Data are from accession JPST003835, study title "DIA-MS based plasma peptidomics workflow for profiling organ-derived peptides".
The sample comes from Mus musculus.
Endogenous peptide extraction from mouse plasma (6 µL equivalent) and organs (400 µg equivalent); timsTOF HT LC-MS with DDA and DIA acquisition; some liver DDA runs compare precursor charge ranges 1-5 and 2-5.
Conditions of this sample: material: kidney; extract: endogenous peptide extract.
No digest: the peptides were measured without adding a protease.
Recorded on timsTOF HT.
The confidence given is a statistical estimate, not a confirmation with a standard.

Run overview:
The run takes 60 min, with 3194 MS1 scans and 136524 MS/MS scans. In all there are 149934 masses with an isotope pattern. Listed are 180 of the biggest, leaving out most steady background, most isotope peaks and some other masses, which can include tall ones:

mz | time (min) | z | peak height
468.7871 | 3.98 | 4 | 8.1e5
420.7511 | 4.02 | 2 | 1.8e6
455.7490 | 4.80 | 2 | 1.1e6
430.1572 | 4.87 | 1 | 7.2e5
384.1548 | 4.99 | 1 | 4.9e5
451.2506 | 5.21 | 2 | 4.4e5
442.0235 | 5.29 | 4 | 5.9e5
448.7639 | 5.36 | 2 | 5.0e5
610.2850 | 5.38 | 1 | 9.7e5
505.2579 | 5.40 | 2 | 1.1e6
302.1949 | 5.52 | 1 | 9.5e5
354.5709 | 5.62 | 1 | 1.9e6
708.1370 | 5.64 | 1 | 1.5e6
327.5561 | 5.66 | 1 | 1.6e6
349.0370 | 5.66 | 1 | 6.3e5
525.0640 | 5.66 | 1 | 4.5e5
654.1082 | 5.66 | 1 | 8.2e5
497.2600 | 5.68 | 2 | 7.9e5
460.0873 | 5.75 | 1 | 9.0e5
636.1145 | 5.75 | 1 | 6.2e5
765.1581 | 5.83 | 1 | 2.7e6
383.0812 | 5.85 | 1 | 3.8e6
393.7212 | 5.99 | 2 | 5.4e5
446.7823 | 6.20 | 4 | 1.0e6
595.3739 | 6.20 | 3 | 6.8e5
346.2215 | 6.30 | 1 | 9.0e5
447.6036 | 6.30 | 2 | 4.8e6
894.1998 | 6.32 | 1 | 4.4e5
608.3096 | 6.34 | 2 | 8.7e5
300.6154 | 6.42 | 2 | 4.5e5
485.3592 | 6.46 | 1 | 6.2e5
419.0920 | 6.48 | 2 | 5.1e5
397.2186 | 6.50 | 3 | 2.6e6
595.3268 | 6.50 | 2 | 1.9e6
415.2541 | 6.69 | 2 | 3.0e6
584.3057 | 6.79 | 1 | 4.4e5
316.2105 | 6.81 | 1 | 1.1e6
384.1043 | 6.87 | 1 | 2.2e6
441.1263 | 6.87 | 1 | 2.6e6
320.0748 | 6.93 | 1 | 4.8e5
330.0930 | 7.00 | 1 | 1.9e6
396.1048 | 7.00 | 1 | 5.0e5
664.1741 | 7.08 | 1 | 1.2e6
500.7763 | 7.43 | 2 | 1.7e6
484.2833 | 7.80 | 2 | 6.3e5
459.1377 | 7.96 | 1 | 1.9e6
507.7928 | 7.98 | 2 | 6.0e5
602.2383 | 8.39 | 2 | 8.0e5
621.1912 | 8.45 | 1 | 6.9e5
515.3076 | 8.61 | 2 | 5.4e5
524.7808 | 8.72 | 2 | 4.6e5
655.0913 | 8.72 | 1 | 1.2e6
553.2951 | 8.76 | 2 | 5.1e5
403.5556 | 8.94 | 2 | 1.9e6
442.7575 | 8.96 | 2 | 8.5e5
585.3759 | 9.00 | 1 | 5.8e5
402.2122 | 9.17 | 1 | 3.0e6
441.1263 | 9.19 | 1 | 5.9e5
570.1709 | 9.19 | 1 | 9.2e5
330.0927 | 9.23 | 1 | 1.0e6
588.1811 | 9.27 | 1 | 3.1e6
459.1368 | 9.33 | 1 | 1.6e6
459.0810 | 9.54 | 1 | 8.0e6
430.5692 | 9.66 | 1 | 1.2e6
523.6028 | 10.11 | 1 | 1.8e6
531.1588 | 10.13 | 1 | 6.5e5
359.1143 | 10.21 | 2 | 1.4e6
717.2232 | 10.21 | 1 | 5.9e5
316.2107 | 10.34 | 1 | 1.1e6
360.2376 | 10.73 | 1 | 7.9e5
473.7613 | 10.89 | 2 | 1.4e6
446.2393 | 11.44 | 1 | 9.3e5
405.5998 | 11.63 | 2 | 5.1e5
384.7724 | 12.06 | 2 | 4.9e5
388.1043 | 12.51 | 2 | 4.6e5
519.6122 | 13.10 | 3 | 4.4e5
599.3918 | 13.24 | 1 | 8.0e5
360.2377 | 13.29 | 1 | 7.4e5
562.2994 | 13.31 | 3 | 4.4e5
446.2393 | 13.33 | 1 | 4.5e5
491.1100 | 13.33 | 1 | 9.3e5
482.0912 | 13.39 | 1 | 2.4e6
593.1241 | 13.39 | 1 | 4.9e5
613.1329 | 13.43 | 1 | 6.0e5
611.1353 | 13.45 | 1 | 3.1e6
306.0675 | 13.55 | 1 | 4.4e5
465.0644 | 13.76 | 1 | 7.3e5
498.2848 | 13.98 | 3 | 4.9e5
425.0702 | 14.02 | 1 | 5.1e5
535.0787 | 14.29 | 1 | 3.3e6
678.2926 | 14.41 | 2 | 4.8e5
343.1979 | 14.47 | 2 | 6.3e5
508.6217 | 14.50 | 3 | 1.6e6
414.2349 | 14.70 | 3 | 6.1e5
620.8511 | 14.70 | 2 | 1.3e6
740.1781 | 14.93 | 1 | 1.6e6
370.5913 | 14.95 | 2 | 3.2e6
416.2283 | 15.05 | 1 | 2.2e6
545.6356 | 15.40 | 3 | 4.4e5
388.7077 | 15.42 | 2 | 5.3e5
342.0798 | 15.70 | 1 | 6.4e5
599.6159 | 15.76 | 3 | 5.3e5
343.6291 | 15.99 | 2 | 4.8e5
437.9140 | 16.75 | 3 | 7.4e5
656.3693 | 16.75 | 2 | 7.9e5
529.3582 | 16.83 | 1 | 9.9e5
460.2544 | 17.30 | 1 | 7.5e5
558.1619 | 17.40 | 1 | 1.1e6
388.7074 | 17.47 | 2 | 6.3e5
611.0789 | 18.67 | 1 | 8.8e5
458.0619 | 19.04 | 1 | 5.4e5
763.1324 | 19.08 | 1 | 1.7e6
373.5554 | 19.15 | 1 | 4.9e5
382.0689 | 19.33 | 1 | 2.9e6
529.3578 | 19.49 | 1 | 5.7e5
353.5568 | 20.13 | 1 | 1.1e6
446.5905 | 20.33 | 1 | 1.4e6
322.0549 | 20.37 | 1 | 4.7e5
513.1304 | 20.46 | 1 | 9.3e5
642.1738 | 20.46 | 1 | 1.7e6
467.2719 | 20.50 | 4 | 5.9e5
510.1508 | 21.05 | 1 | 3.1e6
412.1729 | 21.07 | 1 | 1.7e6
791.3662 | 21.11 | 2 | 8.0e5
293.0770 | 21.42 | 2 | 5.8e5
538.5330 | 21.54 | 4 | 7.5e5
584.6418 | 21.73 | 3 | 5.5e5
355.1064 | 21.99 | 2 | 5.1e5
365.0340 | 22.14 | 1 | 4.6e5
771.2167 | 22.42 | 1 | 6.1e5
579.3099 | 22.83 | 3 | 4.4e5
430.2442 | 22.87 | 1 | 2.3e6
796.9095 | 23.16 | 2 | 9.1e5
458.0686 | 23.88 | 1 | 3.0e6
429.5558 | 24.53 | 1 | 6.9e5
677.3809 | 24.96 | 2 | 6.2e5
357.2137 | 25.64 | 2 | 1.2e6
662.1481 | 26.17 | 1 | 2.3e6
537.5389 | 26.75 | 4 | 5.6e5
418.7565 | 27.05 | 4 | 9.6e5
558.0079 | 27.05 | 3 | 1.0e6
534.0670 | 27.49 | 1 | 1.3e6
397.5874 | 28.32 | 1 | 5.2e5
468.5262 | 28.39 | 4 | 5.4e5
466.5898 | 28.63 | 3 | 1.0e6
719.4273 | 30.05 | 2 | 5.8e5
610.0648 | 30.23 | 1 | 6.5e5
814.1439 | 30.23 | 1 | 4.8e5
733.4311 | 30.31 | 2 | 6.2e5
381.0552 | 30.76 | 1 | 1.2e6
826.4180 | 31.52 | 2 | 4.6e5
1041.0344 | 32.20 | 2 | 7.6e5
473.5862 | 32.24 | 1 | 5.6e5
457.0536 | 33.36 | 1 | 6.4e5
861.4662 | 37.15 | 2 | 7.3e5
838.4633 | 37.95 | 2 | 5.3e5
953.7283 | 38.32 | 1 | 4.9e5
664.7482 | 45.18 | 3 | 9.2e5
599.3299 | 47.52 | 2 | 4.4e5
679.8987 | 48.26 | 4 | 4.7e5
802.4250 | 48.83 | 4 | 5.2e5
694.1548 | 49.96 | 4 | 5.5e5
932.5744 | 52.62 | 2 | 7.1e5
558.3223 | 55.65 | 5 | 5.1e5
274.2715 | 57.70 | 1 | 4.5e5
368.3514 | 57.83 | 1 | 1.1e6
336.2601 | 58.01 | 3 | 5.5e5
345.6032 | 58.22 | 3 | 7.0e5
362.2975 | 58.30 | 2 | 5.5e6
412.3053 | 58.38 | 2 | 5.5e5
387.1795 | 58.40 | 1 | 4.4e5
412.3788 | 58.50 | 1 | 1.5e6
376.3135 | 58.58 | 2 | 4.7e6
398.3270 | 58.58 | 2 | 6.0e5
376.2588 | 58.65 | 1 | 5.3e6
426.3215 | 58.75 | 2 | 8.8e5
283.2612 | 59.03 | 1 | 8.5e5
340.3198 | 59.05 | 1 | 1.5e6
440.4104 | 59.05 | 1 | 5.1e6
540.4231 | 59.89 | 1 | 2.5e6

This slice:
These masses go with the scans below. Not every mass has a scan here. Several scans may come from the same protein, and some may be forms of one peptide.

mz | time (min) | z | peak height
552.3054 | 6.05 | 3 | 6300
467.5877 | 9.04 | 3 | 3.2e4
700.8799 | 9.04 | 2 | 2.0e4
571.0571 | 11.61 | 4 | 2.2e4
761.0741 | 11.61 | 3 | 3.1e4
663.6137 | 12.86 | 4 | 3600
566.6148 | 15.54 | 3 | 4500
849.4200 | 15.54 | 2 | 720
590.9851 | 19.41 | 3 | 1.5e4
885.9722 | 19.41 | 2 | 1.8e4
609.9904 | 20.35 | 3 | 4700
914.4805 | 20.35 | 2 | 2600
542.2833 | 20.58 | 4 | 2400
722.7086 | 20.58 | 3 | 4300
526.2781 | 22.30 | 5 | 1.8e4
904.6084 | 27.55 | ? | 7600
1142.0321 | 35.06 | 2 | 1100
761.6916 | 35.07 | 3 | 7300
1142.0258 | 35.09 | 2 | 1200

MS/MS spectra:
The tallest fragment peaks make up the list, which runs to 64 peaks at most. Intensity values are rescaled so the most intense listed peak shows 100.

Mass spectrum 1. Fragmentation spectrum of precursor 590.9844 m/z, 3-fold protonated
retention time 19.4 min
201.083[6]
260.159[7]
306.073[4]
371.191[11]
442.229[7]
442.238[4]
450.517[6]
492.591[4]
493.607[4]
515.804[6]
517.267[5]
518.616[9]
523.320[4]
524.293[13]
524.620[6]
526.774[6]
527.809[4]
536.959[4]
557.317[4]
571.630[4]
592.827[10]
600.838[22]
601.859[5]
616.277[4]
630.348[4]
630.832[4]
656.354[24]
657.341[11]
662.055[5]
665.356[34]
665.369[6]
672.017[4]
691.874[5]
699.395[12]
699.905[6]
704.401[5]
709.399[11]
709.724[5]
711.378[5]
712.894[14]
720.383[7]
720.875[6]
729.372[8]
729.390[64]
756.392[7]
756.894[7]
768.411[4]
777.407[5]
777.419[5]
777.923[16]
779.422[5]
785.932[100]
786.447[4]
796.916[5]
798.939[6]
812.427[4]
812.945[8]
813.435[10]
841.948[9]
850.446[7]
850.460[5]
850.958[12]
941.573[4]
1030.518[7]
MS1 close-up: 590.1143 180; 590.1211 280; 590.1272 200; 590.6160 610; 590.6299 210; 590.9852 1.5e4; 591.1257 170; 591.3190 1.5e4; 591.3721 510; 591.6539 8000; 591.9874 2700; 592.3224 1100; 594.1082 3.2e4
Fragment ions:
260.159  y2+ +LQ
517.267  y4+ +QE
630.348  y5+ +L
557.317  y9++
600.838  y10++ +S
665.356  y11++ +E
729.390  y12++ +Q
785.932  y13++ +L
524.293  y13+++
850.446  y14++ +E
201.083  b2+ +AE
442.229  b4+ +LQ
691.874  b12++
756.392  b13++ +E
812.945  b14++ +L
371.191  y3-H2O+
656.354  y11-H2O++
720.383  y12-H2O++
720.875  y12-NH3++
777.419  y13-NH3++
841.948  y14-NH3++
756.894  b13++ 13C
Best candidate: AELQESARQKLQELQ, near certain, 99%

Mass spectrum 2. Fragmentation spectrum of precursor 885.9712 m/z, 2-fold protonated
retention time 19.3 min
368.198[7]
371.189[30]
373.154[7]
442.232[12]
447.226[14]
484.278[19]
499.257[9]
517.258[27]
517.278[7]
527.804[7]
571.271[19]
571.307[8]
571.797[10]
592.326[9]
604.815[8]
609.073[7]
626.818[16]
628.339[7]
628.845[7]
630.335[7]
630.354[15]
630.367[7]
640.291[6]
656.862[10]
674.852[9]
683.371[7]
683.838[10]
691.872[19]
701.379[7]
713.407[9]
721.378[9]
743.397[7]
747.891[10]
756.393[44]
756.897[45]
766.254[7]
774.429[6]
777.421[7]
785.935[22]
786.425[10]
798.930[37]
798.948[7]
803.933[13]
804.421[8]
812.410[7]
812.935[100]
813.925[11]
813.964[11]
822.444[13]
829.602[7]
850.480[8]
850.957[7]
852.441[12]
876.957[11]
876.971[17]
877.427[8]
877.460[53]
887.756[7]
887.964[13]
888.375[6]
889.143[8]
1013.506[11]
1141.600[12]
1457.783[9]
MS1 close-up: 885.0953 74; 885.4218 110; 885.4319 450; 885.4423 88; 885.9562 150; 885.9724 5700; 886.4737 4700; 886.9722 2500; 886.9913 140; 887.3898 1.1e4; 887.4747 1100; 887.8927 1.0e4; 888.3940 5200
Same neutral mass as scan 1, in a different charge state and at about the same time. Shared peaks include scan 1's b4+, b12++, b13++, b14++, y4+, y5+ and y13++.
Fragment ions:
517.258  y4+
630.354  y5+ +L
1457.783  y12+
785.935  y13++ +L
442.232  b4+
571.271  b5+ +E
1013.506  b9+
1141.600  b10+ +K
571.307  b10++
691.872  b12++ +LQ
756.393  b13++ +E
812.935  b14++ +L
371.189  y3-H2O+
499.257  y4-H2O+
592.326  y10-NH3++
777.421  y13-NH3++
640.291  b6-H2O+
683.371  b12-NH3++
747.891  b13-NH3++
803.933  b14-H2O++
804.421  b14-NH3++
876.971  parent-H2O++
877.460  parent-NH3++
484.278  internal-LQEL
756.897  b13++ 13C
Best candidate: AELQESARQKLQELQ, near certain, 99%

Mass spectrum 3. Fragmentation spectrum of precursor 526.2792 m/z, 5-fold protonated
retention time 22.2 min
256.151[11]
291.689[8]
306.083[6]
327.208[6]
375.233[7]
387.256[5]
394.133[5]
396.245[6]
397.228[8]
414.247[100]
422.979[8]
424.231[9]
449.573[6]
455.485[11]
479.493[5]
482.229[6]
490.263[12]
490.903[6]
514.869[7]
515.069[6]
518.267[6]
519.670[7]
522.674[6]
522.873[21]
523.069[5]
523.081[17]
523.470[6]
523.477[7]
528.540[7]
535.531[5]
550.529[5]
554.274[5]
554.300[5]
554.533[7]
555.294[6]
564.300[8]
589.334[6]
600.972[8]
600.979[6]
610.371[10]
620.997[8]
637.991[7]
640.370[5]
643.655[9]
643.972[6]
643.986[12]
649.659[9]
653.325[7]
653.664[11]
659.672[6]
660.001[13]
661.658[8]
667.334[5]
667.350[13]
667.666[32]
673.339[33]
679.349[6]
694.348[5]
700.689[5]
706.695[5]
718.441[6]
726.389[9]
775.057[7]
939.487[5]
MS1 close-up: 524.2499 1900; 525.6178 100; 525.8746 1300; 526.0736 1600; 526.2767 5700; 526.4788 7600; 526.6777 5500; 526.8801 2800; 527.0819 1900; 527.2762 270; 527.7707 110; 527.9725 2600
Fragment ions:
375.233  y3+ +SLR
490.263  y4+ +D
589.334  y5+ +V
726.389  y6+ +H
424.231  y10+++
649.659  y15+++
673.339  y16+++ +A
327.208  b3+ +GRL
414.247  b4+ +S
256.151  b5++ +P
610.371  b6+ +V
939.487  b9+ +AEE
679.349  b12++ +FRD
600.979  b15+++ +RMR
522.674  parent-H2O^5
522.873  parent-NH3^5
523.069  parent-NH3^5 13C
Best candidate: GRLSPVAEEFRDRMRTHVDSLR, near certain, 99%

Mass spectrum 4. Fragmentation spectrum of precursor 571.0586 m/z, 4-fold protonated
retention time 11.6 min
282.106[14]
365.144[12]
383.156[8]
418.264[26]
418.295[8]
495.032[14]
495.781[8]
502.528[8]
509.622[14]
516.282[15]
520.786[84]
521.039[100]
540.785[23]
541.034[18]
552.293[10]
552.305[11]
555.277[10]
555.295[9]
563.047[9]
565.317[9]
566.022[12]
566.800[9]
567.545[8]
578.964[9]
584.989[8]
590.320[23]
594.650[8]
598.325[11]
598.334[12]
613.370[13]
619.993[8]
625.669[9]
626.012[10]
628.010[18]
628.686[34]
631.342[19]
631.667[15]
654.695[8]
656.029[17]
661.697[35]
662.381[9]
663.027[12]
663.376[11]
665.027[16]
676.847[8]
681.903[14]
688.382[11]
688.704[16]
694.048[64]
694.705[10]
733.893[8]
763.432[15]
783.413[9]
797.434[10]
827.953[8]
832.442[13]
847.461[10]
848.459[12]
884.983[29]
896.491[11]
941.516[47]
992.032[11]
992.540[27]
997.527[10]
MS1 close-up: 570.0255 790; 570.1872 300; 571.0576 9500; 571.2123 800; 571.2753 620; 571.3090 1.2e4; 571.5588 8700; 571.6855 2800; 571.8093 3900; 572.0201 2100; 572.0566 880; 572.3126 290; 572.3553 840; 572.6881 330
Fragment ions:
418.264  y4+
613.370  y11++
681.903  y12++ +H
763.432  y13++ +Y
827.953  y14++ +E
552.305  y14+++
884.983  y15++ +N
590.320  y15+++
941.516  y16++ +L
628.010  y16+++
992.032  y17++ +T
661.697  y17+++
694.048  y18+++ +P
520.786  y18++++
282.106  b3-NH3+
383.156  b4-NH3+
566.800  parent-NH3++++
555.277  internal-PTLNE
521.039  y18++++ 13C
992.540  y17++ 13C
Best candidate: SNPTLNEYHTRAKTHLKTLG, very likely, 90%

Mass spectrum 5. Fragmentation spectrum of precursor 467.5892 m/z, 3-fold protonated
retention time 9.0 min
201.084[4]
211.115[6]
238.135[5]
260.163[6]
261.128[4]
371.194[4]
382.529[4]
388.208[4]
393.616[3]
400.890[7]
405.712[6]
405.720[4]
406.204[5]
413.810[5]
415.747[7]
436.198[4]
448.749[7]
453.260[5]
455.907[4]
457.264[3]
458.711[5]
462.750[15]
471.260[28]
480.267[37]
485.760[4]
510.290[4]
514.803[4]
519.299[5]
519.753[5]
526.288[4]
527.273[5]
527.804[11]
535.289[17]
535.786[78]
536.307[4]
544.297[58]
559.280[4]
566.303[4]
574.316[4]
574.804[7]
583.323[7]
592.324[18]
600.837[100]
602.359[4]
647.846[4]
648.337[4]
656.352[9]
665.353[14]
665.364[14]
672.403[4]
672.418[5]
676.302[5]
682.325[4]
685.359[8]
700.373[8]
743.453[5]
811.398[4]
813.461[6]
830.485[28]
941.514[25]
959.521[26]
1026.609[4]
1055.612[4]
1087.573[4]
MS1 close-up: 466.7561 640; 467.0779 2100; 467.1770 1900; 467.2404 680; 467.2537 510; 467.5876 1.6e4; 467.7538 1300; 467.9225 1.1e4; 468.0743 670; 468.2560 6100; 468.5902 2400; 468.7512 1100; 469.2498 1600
Relative to scan 1, the neutral mass is about 370.19 Da lighter. Shared peaks include scan 1's b2+ and y2+. Shifted by that mass, divided by the ion's charge: scan 1's y10++ to 415.747 (y7++ here), y11++ to 480.267 (y8++ here), y12++ to 544.297 (y9++ here), y13++ to 600.837 (y10++ here), y14++ to 665.364 (y11++ here).
Fragment ions:
260.163  y2+ +LQ
672.418  y5+ +RQK
743.453  y6+ +A
830.485  y7+ +S
415.747  y7++
959.521  y8+ +E
480.267  y8++
1087.573  y9+ +Q
544.297  y9++
600.837  y10++ +L
665.364  y11++ +E
201.084  b2+ +AE
813.461  y7-NH3+
941.514  y8-H2O+
471.260  y8-H2O++
535.289  y9-H2O++
535.786  y9-NH3++
592.324  y10-NH3++
656.352  y11-H2O++
371.194  internal-ELQ
Best candidate: AELQESARQKLQ, near certain, 99%

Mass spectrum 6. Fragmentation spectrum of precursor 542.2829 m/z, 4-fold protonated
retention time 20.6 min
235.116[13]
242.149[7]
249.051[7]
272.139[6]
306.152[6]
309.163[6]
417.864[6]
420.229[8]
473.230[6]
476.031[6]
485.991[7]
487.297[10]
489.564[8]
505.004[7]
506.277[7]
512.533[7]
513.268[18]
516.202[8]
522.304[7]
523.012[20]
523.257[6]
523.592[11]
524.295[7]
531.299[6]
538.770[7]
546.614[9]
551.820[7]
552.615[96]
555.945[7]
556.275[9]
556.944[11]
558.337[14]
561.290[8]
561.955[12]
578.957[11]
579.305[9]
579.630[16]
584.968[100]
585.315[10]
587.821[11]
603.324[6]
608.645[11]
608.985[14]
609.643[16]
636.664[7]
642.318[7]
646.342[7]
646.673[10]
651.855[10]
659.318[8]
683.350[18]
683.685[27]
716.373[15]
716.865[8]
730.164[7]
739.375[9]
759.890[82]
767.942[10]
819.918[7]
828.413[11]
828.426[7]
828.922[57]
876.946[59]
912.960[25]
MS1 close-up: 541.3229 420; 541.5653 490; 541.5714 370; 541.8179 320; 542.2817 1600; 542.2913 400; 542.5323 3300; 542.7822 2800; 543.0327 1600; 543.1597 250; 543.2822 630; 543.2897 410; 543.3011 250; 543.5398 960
Fragment ions:
487.297  y4+
558.337  y5+ +A
522.304  y9++
587.821  y10++ +M
651.855  y11++ +Q
716.373  y12++ +E
759.890  y13++ +S
828.413  y14++ +H
552.615  y14+++
876.946  y15++ +P
584.968  y15+++
608.645  y16+++ +A
646.342  y17+++ +L
579.305  y10-NH3++
819.918  y14-NH3++
242.149  internal-QL
608.985  y16+++ 13C
646.673  y17+++ 13C
Best candidate: TQLAPHSEQMRESLAQRLA, near certain, 99%

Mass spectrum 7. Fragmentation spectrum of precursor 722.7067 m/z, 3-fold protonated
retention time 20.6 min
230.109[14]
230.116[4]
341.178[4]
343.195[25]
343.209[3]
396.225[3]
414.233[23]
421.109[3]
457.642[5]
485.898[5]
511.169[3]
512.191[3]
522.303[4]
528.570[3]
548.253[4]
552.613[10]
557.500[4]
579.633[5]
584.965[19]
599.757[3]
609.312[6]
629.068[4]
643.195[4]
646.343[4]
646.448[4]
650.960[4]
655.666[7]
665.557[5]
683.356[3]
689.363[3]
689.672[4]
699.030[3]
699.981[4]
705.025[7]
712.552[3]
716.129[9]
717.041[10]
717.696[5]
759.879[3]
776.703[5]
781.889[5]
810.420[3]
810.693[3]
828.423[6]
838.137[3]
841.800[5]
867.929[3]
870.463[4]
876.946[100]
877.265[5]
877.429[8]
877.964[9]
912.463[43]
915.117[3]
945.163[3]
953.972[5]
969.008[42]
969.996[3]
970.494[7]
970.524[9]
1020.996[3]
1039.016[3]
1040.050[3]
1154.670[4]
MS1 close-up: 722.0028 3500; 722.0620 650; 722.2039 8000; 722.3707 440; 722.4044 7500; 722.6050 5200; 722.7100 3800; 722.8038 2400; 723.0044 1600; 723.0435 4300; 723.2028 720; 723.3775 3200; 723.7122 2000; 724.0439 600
Same neutral mass as scan 6, in a different charge state and at about the same time. Recurring here: that scan's y9++, y13++, y14++, y15++ and y17+++.
Fragment ions:
522.303  y9++
759.879  y13++
828.423  y14++ +H
876.946  y15++ +P
912.463  y16++ +A
969.008  y17++ +L
646.343  y17+++
230.116  b2+ +TQ
343.195  b3+ +L
414.233  b4+ +A
1039.016  b18++
870.463  y8-NH3+
867.929  y15-H2O++
396.225  b4-H2O+
717.041  parent-NH3+++
Best candidate: TQLAPHSEQMRESLAQRLA, very likely, 90%

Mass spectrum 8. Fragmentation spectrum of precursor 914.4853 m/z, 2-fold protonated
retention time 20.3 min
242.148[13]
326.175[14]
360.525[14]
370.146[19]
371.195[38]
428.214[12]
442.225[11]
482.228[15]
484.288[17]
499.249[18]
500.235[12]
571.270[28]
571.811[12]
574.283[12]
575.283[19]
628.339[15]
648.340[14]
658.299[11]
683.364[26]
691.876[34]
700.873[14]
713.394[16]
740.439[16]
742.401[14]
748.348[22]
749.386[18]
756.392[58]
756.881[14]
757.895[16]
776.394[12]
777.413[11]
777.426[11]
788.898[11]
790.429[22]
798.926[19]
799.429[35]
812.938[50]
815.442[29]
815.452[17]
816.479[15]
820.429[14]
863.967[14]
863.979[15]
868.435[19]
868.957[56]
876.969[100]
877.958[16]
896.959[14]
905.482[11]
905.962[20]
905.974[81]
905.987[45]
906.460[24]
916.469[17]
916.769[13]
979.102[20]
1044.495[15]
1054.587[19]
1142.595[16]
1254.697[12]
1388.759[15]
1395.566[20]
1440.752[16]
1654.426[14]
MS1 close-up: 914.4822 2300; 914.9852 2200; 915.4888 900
Relative to scan 1, this peptide measures about 57.02 Da heavier. Shared peaks include scan 1's b4+, b12++, b13++ and b14++. Shifted by that mass, divided by the ion's charge: scan 1's y4+ to 574.283 (y5+ here), y12++ to 757.895 (y13++ here).
Fragment ions:
574.283  y5+
815.452  y7+ +KL
757.895  y13++
442.225  b4+
571.270  b5+ +E
658.299  b6+ +S
1254.697  b11+
691.876  b12++ +Q
756.392  b13++ +E
812.938  b14++ +L
876.969  b15++ +Q
428.214  y4-H2O+
749.386  y13-NH3++
683.364  b12-NH3++
905.482  parent-H2O++
905.974  parent-NH3++
499.249  internal-QELQ
500.235  internal-ELQE
Best candidate: AELQESARQKLQELQG, near certain, 99%

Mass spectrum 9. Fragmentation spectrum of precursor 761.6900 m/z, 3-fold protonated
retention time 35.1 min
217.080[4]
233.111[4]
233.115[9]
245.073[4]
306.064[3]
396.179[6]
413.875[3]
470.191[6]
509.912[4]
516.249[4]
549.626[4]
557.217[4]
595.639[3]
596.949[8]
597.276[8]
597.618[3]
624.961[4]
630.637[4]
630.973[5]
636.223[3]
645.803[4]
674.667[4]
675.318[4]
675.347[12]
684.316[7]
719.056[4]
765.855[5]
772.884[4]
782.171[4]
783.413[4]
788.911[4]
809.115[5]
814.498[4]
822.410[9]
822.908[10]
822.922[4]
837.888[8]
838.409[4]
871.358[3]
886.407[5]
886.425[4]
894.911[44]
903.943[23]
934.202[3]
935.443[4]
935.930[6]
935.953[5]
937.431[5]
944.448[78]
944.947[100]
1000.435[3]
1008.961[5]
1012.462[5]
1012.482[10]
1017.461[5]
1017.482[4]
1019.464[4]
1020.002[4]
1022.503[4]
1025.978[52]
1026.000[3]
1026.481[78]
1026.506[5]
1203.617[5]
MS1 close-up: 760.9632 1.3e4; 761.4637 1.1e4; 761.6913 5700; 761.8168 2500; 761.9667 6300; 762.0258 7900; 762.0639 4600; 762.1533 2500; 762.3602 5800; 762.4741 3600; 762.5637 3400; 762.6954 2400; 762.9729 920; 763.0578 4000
Fragment ions:
233.115  y2+ +VD
396.179  y3+ +Y
1020.002  y17++
245.073  b2+ +DE
470.191  b4+ +PQ
557.217  b5+ +S
871.358  b7+ +QW
837.888  b14++
894.911  b15++ +N
944.448  b16++ +V
1025.978  b17++ +Y
886.407  b15-NH3++
935.443  b16-H2O++
935.930  b16-NH3++
1017.461  b17-NH3++
217.080  a2+
944.947  b16++ 13C
1026.481  b17++ 13C
Best candidate: DEPQSQWDKVKDFANVYVD, very likely, 90%

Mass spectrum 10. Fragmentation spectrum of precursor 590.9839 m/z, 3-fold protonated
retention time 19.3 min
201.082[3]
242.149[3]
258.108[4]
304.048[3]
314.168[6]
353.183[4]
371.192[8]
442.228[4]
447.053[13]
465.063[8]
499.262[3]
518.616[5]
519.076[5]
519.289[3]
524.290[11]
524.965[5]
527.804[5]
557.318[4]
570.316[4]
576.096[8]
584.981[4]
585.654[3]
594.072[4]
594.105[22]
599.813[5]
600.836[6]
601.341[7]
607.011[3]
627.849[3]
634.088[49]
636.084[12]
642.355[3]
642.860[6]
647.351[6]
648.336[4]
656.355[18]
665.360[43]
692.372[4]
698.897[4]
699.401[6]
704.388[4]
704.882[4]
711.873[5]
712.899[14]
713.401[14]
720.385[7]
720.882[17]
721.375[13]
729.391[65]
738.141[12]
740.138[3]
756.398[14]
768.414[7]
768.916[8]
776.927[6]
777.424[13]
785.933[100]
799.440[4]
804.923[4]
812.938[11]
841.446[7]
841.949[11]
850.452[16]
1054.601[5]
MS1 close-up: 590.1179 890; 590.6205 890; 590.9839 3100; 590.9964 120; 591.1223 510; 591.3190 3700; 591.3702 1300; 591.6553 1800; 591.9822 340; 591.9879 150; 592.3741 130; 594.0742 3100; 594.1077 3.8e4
The same precursor as scan 1 and at about the same time. Shared peaks include that scan's b14++, y9++, y10++, y11++, y12++, y13++, y13+++ and y14++.
Fragment ions:
557.318  y9++
600.836  y10++ +S
665.360  y11++ +E
729.391  y12++ +Q
785.933  y13++ +L
524.290  y13+++
850.452  y14++ +E
314.168  b3+ +AEL
442.228  b4+ +Q
627.849  b11++
756.398  b13++ +QE
812.938  b14++ +L
242.149  y2-H2O+
371.192  y3-H2O+
656.355  y11-H2O++
720.385  y12-H2O++
720.882  y12-NH3++
776.927  y13-H2O++
777.424  y13-NH3++
841.446  y14-H2O++
841.949  y14-NH3++
584.981  parent-H2O+++
258.108  internal-QE
601.341  y10++ 13C
Best candidate: AELQESARQKLQELQ, near certain, 99%

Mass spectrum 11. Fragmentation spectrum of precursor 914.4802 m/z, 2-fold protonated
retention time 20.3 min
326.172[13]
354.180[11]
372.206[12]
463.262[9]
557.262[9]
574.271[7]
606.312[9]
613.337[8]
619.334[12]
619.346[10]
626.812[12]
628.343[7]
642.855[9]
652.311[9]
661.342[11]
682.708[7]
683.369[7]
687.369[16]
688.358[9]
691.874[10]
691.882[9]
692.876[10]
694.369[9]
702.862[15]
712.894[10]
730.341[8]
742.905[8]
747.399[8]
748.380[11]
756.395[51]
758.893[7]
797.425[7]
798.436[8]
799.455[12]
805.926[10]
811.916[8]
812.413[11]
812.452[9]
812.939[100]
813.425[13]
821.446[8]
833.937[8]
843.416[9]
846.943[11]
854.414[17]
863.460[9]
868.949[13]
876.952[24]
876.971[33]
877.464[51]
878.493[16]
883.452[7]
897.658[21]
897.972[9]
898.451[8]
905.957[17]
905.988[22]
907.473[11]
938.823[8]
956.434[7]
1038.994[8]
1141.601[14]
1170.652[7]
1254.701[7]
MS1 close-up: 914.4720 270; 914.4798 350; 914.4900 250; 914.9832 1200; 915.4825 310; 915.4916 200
Same precursor as scan 8 and at about the same time. Shared peaks include that scan's b11+, b12++, b13++, b14++ and b15++.
Fragment ions:
687.369  y6+
1170.652  y10+
1141.601  b10+
1254.701  b11+ +L
691.874  b12++ +Q
756.395  b13++ +E
812.939  b14++ +L
876.971  b15++ +Q
557.262  y5-NH3+
798.436  y7-NH3+
463.262  y8-H2O++
805.926  y14-NH3++
619.334  b11-NH3++
683.369  b12-NH3++
747.399  b13-H2O++
Best candidate: AELQESARQKLQELQG, very likely, 90%

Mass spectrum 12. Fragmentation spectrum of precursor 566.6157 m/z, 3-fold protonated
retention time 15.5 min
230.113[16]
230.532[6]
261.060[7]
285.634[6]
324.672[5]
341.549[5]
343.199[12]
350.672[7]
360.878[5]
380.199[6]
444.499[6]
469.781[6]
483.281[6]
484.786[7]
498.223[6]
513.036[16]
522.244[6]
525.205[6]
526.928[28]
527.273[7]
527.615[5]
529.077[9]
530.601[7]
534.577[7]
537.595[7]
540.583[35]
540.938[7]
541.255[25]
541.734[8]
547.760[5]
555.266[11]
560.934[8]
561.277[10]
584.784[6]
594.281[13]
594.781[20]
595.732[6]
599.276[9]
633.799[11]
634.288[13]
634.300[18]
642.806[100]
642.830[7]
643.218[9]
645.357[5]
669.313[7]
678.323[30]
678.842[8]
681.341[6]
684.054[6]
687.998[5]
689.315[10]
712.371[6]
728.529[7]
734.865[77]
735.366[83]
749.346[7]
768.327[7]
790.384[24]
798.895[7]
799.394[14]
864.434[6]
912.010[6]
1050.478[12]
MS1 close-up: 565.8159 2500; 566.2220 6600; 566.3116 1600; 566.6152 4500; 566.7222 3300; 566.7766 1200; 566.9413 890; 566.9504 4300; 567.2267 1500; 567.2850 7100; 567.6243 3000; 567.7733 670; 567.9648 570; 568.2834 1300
Against scan 7, this peptide measures about 468.27 Da lighter. Recurring here: that scan's b2+ and b3+. Moved by the same mass, divided by the ion's charge: that scan's y14++ to 594.281 (y10++ here), y15++ to 642.806 (y11++ here), y16++ to 678.323 (y12++ here), y17++ to 734.865 (y13++ here).
Fragment ions:
1050.478  y9+
594.281  y10++ +H
642.806  y11++ +P
678.323  y12++ +A
734.865  y13++ +L
798.895  y14++ +Q
230.113  b2+ +TQ
343.199  b3+ +L
324.672  b6++ +APH
864.434  b8+ +SE
633.799  y11-H2O++
634.288  y11-NH3++
669.313  y12-H2O++
790.384  y14-NH3++
560.934  parent-NH3+++
735.366  y13++ 13C
Best candidate: TQLAPHSEQMRESLA, near certain, 99%

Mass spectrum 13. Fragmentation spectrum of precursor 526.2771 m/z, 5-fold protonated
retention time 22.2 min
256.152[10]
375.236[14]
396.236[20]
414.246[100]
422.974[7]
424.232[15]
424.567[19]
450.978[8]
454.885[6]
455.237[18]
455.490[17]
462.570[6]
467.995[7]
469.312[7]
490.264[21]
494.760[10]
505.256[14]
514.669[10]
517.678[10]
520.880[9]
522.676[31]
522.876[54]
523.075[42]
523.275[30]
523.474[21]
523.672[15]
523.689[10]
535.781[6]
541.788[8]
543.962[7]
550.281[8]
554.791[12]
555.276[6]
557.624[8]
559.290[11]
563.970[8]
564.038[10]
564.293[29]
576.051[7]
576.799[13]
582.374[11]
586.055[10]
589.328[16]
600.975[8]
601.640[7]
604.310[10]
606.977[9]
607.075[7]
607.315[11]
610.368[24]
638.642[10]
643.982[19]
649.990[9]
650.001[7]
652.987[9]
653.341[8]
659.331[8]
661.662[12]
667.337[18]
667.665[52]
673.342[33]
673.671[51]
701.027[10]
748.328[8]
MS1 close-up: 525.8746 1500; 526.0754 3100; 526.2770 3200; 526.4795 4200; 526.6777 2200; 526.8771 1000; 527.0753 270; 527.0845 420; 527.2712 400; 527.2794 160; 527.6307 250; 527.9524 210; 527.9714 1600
Same precursor as scan 3 and at about the same time. The peaks in common include that scan's b5++, b6+, b15+++, y3+, y4+, y5+, y10+++ and y16+++.
Fragment ions:
375.236  y3+ +SLR
490.264  y4+ +D
589.328  y5+ +V
424.232  y10+++
462.570  y11+++ +D
673.342  y16+++
414.246  b4+
256.152  b5++ +P
610.368  b6+ +V
600.975  b15+++
396.236  b4-H2O+
582.374  a6+
522.676  parent-H2O^5
522.876  parent-NH3^5
424.567  y10+++ 13C
523.075  parent-NH3^5 13C
523.275  parent-NH3^5 13C2
523.474  parent-NH3^5 13C3
673.671  y16+++ 13C
Best candidate: GRLSPVAEEFRDRMRTHVDSLR, very likely, 90%

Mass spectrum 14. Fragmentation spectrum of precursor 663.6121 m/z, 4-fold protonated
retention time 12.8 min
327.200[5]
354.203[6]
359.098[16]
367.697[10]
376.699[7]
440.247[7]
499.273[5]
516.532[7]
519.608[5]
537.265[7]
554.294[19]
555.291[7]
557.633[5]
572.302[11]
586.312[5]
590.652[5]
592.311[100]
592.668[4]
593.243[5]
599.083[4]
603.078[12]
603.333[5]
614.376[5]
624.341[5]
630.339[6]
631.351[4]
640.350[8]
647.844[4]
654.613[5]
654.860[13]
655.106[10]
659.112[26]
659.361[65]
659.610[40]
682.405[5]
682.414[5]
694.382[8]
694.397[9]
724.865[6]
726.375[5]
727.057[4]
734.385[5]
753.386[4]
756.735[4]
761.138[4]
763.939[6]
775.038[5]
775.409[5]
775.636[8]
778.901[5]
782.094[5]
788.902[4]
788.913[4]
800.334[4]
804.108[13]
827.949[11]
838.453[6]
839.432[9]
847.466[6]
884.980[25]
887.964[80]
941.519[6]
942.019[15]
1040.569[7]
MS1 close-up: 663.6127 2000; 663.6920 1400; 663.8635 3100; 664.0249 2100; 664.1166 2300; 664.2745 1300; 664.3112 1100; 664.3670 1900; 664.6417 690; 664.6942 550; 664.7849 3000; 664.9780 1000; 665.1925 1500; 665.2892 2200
Compared with scan 4, this peptide measures about 370.21 Da heavier. Shared peaks include that scan's y14++, y15++ and y16++.
Fragment ions:
827.949  y14++
884.980  y15++ +N
941.519  y16++ +L
1040.569  y18++ +PT
603.078  y21++++ +KSN
631.351  y22++++ +L
572.302  b5+
499.273  b9++
354.203  b3-NH3+
440.247  b4-H2O+
554.294  b5-H2O+
753.386  b7-NH3+
376.699  b7-H2O++
659.112  parent-H2O++++
659.361  parent-NH3++++
603.333  y21++++ 13C
659.610  parent-NH3++++ 13C
Best candidate: ELKSNPTLNEYHTRAKTHLKTLG, toss-up, 60% or none of these, toss-up, 40%

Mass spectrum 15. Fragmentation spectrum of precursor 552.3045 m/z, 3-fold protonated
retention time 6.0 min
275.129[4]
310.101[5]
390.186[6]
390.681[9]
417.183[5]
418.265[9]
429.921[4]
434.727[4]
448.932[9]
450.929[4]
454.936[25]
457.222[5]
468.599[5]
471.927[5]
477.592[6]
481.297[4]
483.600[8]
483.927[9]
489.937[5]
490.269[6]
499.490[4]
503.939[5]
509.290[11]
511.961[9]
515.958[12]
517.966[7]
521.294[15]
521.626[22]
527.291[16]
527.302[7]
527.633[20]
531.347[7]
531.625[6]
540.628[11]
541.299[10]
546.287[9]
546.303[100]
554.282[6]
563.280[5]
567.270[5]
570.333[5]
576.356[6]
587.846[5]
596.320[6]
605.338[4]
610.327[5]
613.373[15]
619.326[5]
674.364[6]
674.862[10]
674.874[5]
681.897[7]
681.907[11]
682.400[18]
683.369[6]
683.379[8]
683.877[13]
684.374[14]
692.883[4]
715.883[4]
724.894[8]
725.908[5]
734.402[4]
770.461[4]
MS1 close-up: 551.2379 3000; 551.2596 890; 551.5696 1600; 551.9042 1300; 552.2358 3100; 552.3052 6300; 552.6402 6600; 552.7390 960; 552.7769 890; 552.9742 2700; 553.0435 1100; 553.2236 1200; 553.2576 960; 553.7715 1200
Relative to scan 4, this peptide measures about 626.31 Da lighter. Recurring here: scan 4's y4+, y11++ and y12++.
Fragment ions:
418.265  y4+
531.347  y5+ +L
613.373  y11++
681.907  y12++ +H
454.936  y12+++
509.290  y13+++ +Y
619.326  b10++
683.369  b11++ +K
434.727  b7-H2O++
610.327  b10-H2O++
674.364  b11-H2O++
674.862  b11-NH3++
724.894  b12-H2O++
546.303  parent-H2O+++
Best candidate: EYHTRAKTHLKTLG, very likely, 90%

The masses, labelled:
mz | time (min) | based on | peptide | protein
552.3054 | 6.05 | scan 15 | EYHTRAKTHLKTLG | Apoa1
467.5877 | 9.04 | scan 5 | AELQESARQKLQ | Apoa1
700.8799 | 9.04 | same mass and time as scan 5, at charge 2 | AELQESARQKLQ | Apoa1
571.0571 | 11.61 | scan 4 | SNPTLNEYHTRAKTHLKTLG | Apoa1
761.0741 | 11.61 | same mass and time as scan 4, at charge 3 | SNPTLNEYHTRAKTHLKTLG | Apoa1
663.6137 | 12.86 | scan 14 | ELKSNPTLNEYHTRAKTHLKTLG (uncertain) | Apoa1, if the peptide is right
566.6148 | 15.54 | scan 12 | TQLAPHSEQMRESLA | Apoa1
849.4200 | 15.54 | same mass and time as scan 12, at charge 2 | TQLAPHSEQMRESLA | Apoa1
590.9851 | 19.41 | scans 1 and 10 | AELQESARQKLQELQ | Apoa1
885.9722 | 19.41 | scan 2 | AELQESARQKLQELQ | Apoa1
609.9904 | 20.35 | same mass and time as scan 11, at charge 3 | AELQESARQKLQELQG | Apoa1
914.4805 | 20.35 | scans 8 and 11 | AELQESARQKLQELQG | Apoa1
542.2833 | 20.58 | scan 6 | TQLAPHSEQMRESLAQRLA | Apoa1
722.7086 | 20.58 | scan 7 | TQLAPHSEQMRESLAQRLA | Apoa1
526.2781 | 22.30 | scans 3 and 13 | GRLSPVAEEFRDRMRTHVDSLR | Apoa1
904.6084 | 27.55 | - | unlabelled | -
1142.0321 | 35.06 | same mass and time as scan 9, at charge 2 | DEPQSQWDKVKDFANVYVD | Apoa1
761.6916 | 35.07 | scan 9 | DEPQSQWDKVKDFANVYVD | Apoa1
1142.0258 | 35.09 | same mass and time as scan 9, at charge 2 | DEPQSQWDKVKDFANVYVD | Apoa1

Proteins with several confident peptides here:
- Scans 1, 2, 3, 4, 5, 6, 7, 8, 9, 10, 11, 12, 13 and 15: 9 peptides of Apolipoprotein A-I (Apoa1, Q00623). These scans cover residues 25-43, 147-202 and 206-225 of its 264 residues. Scan 14 may belong here too.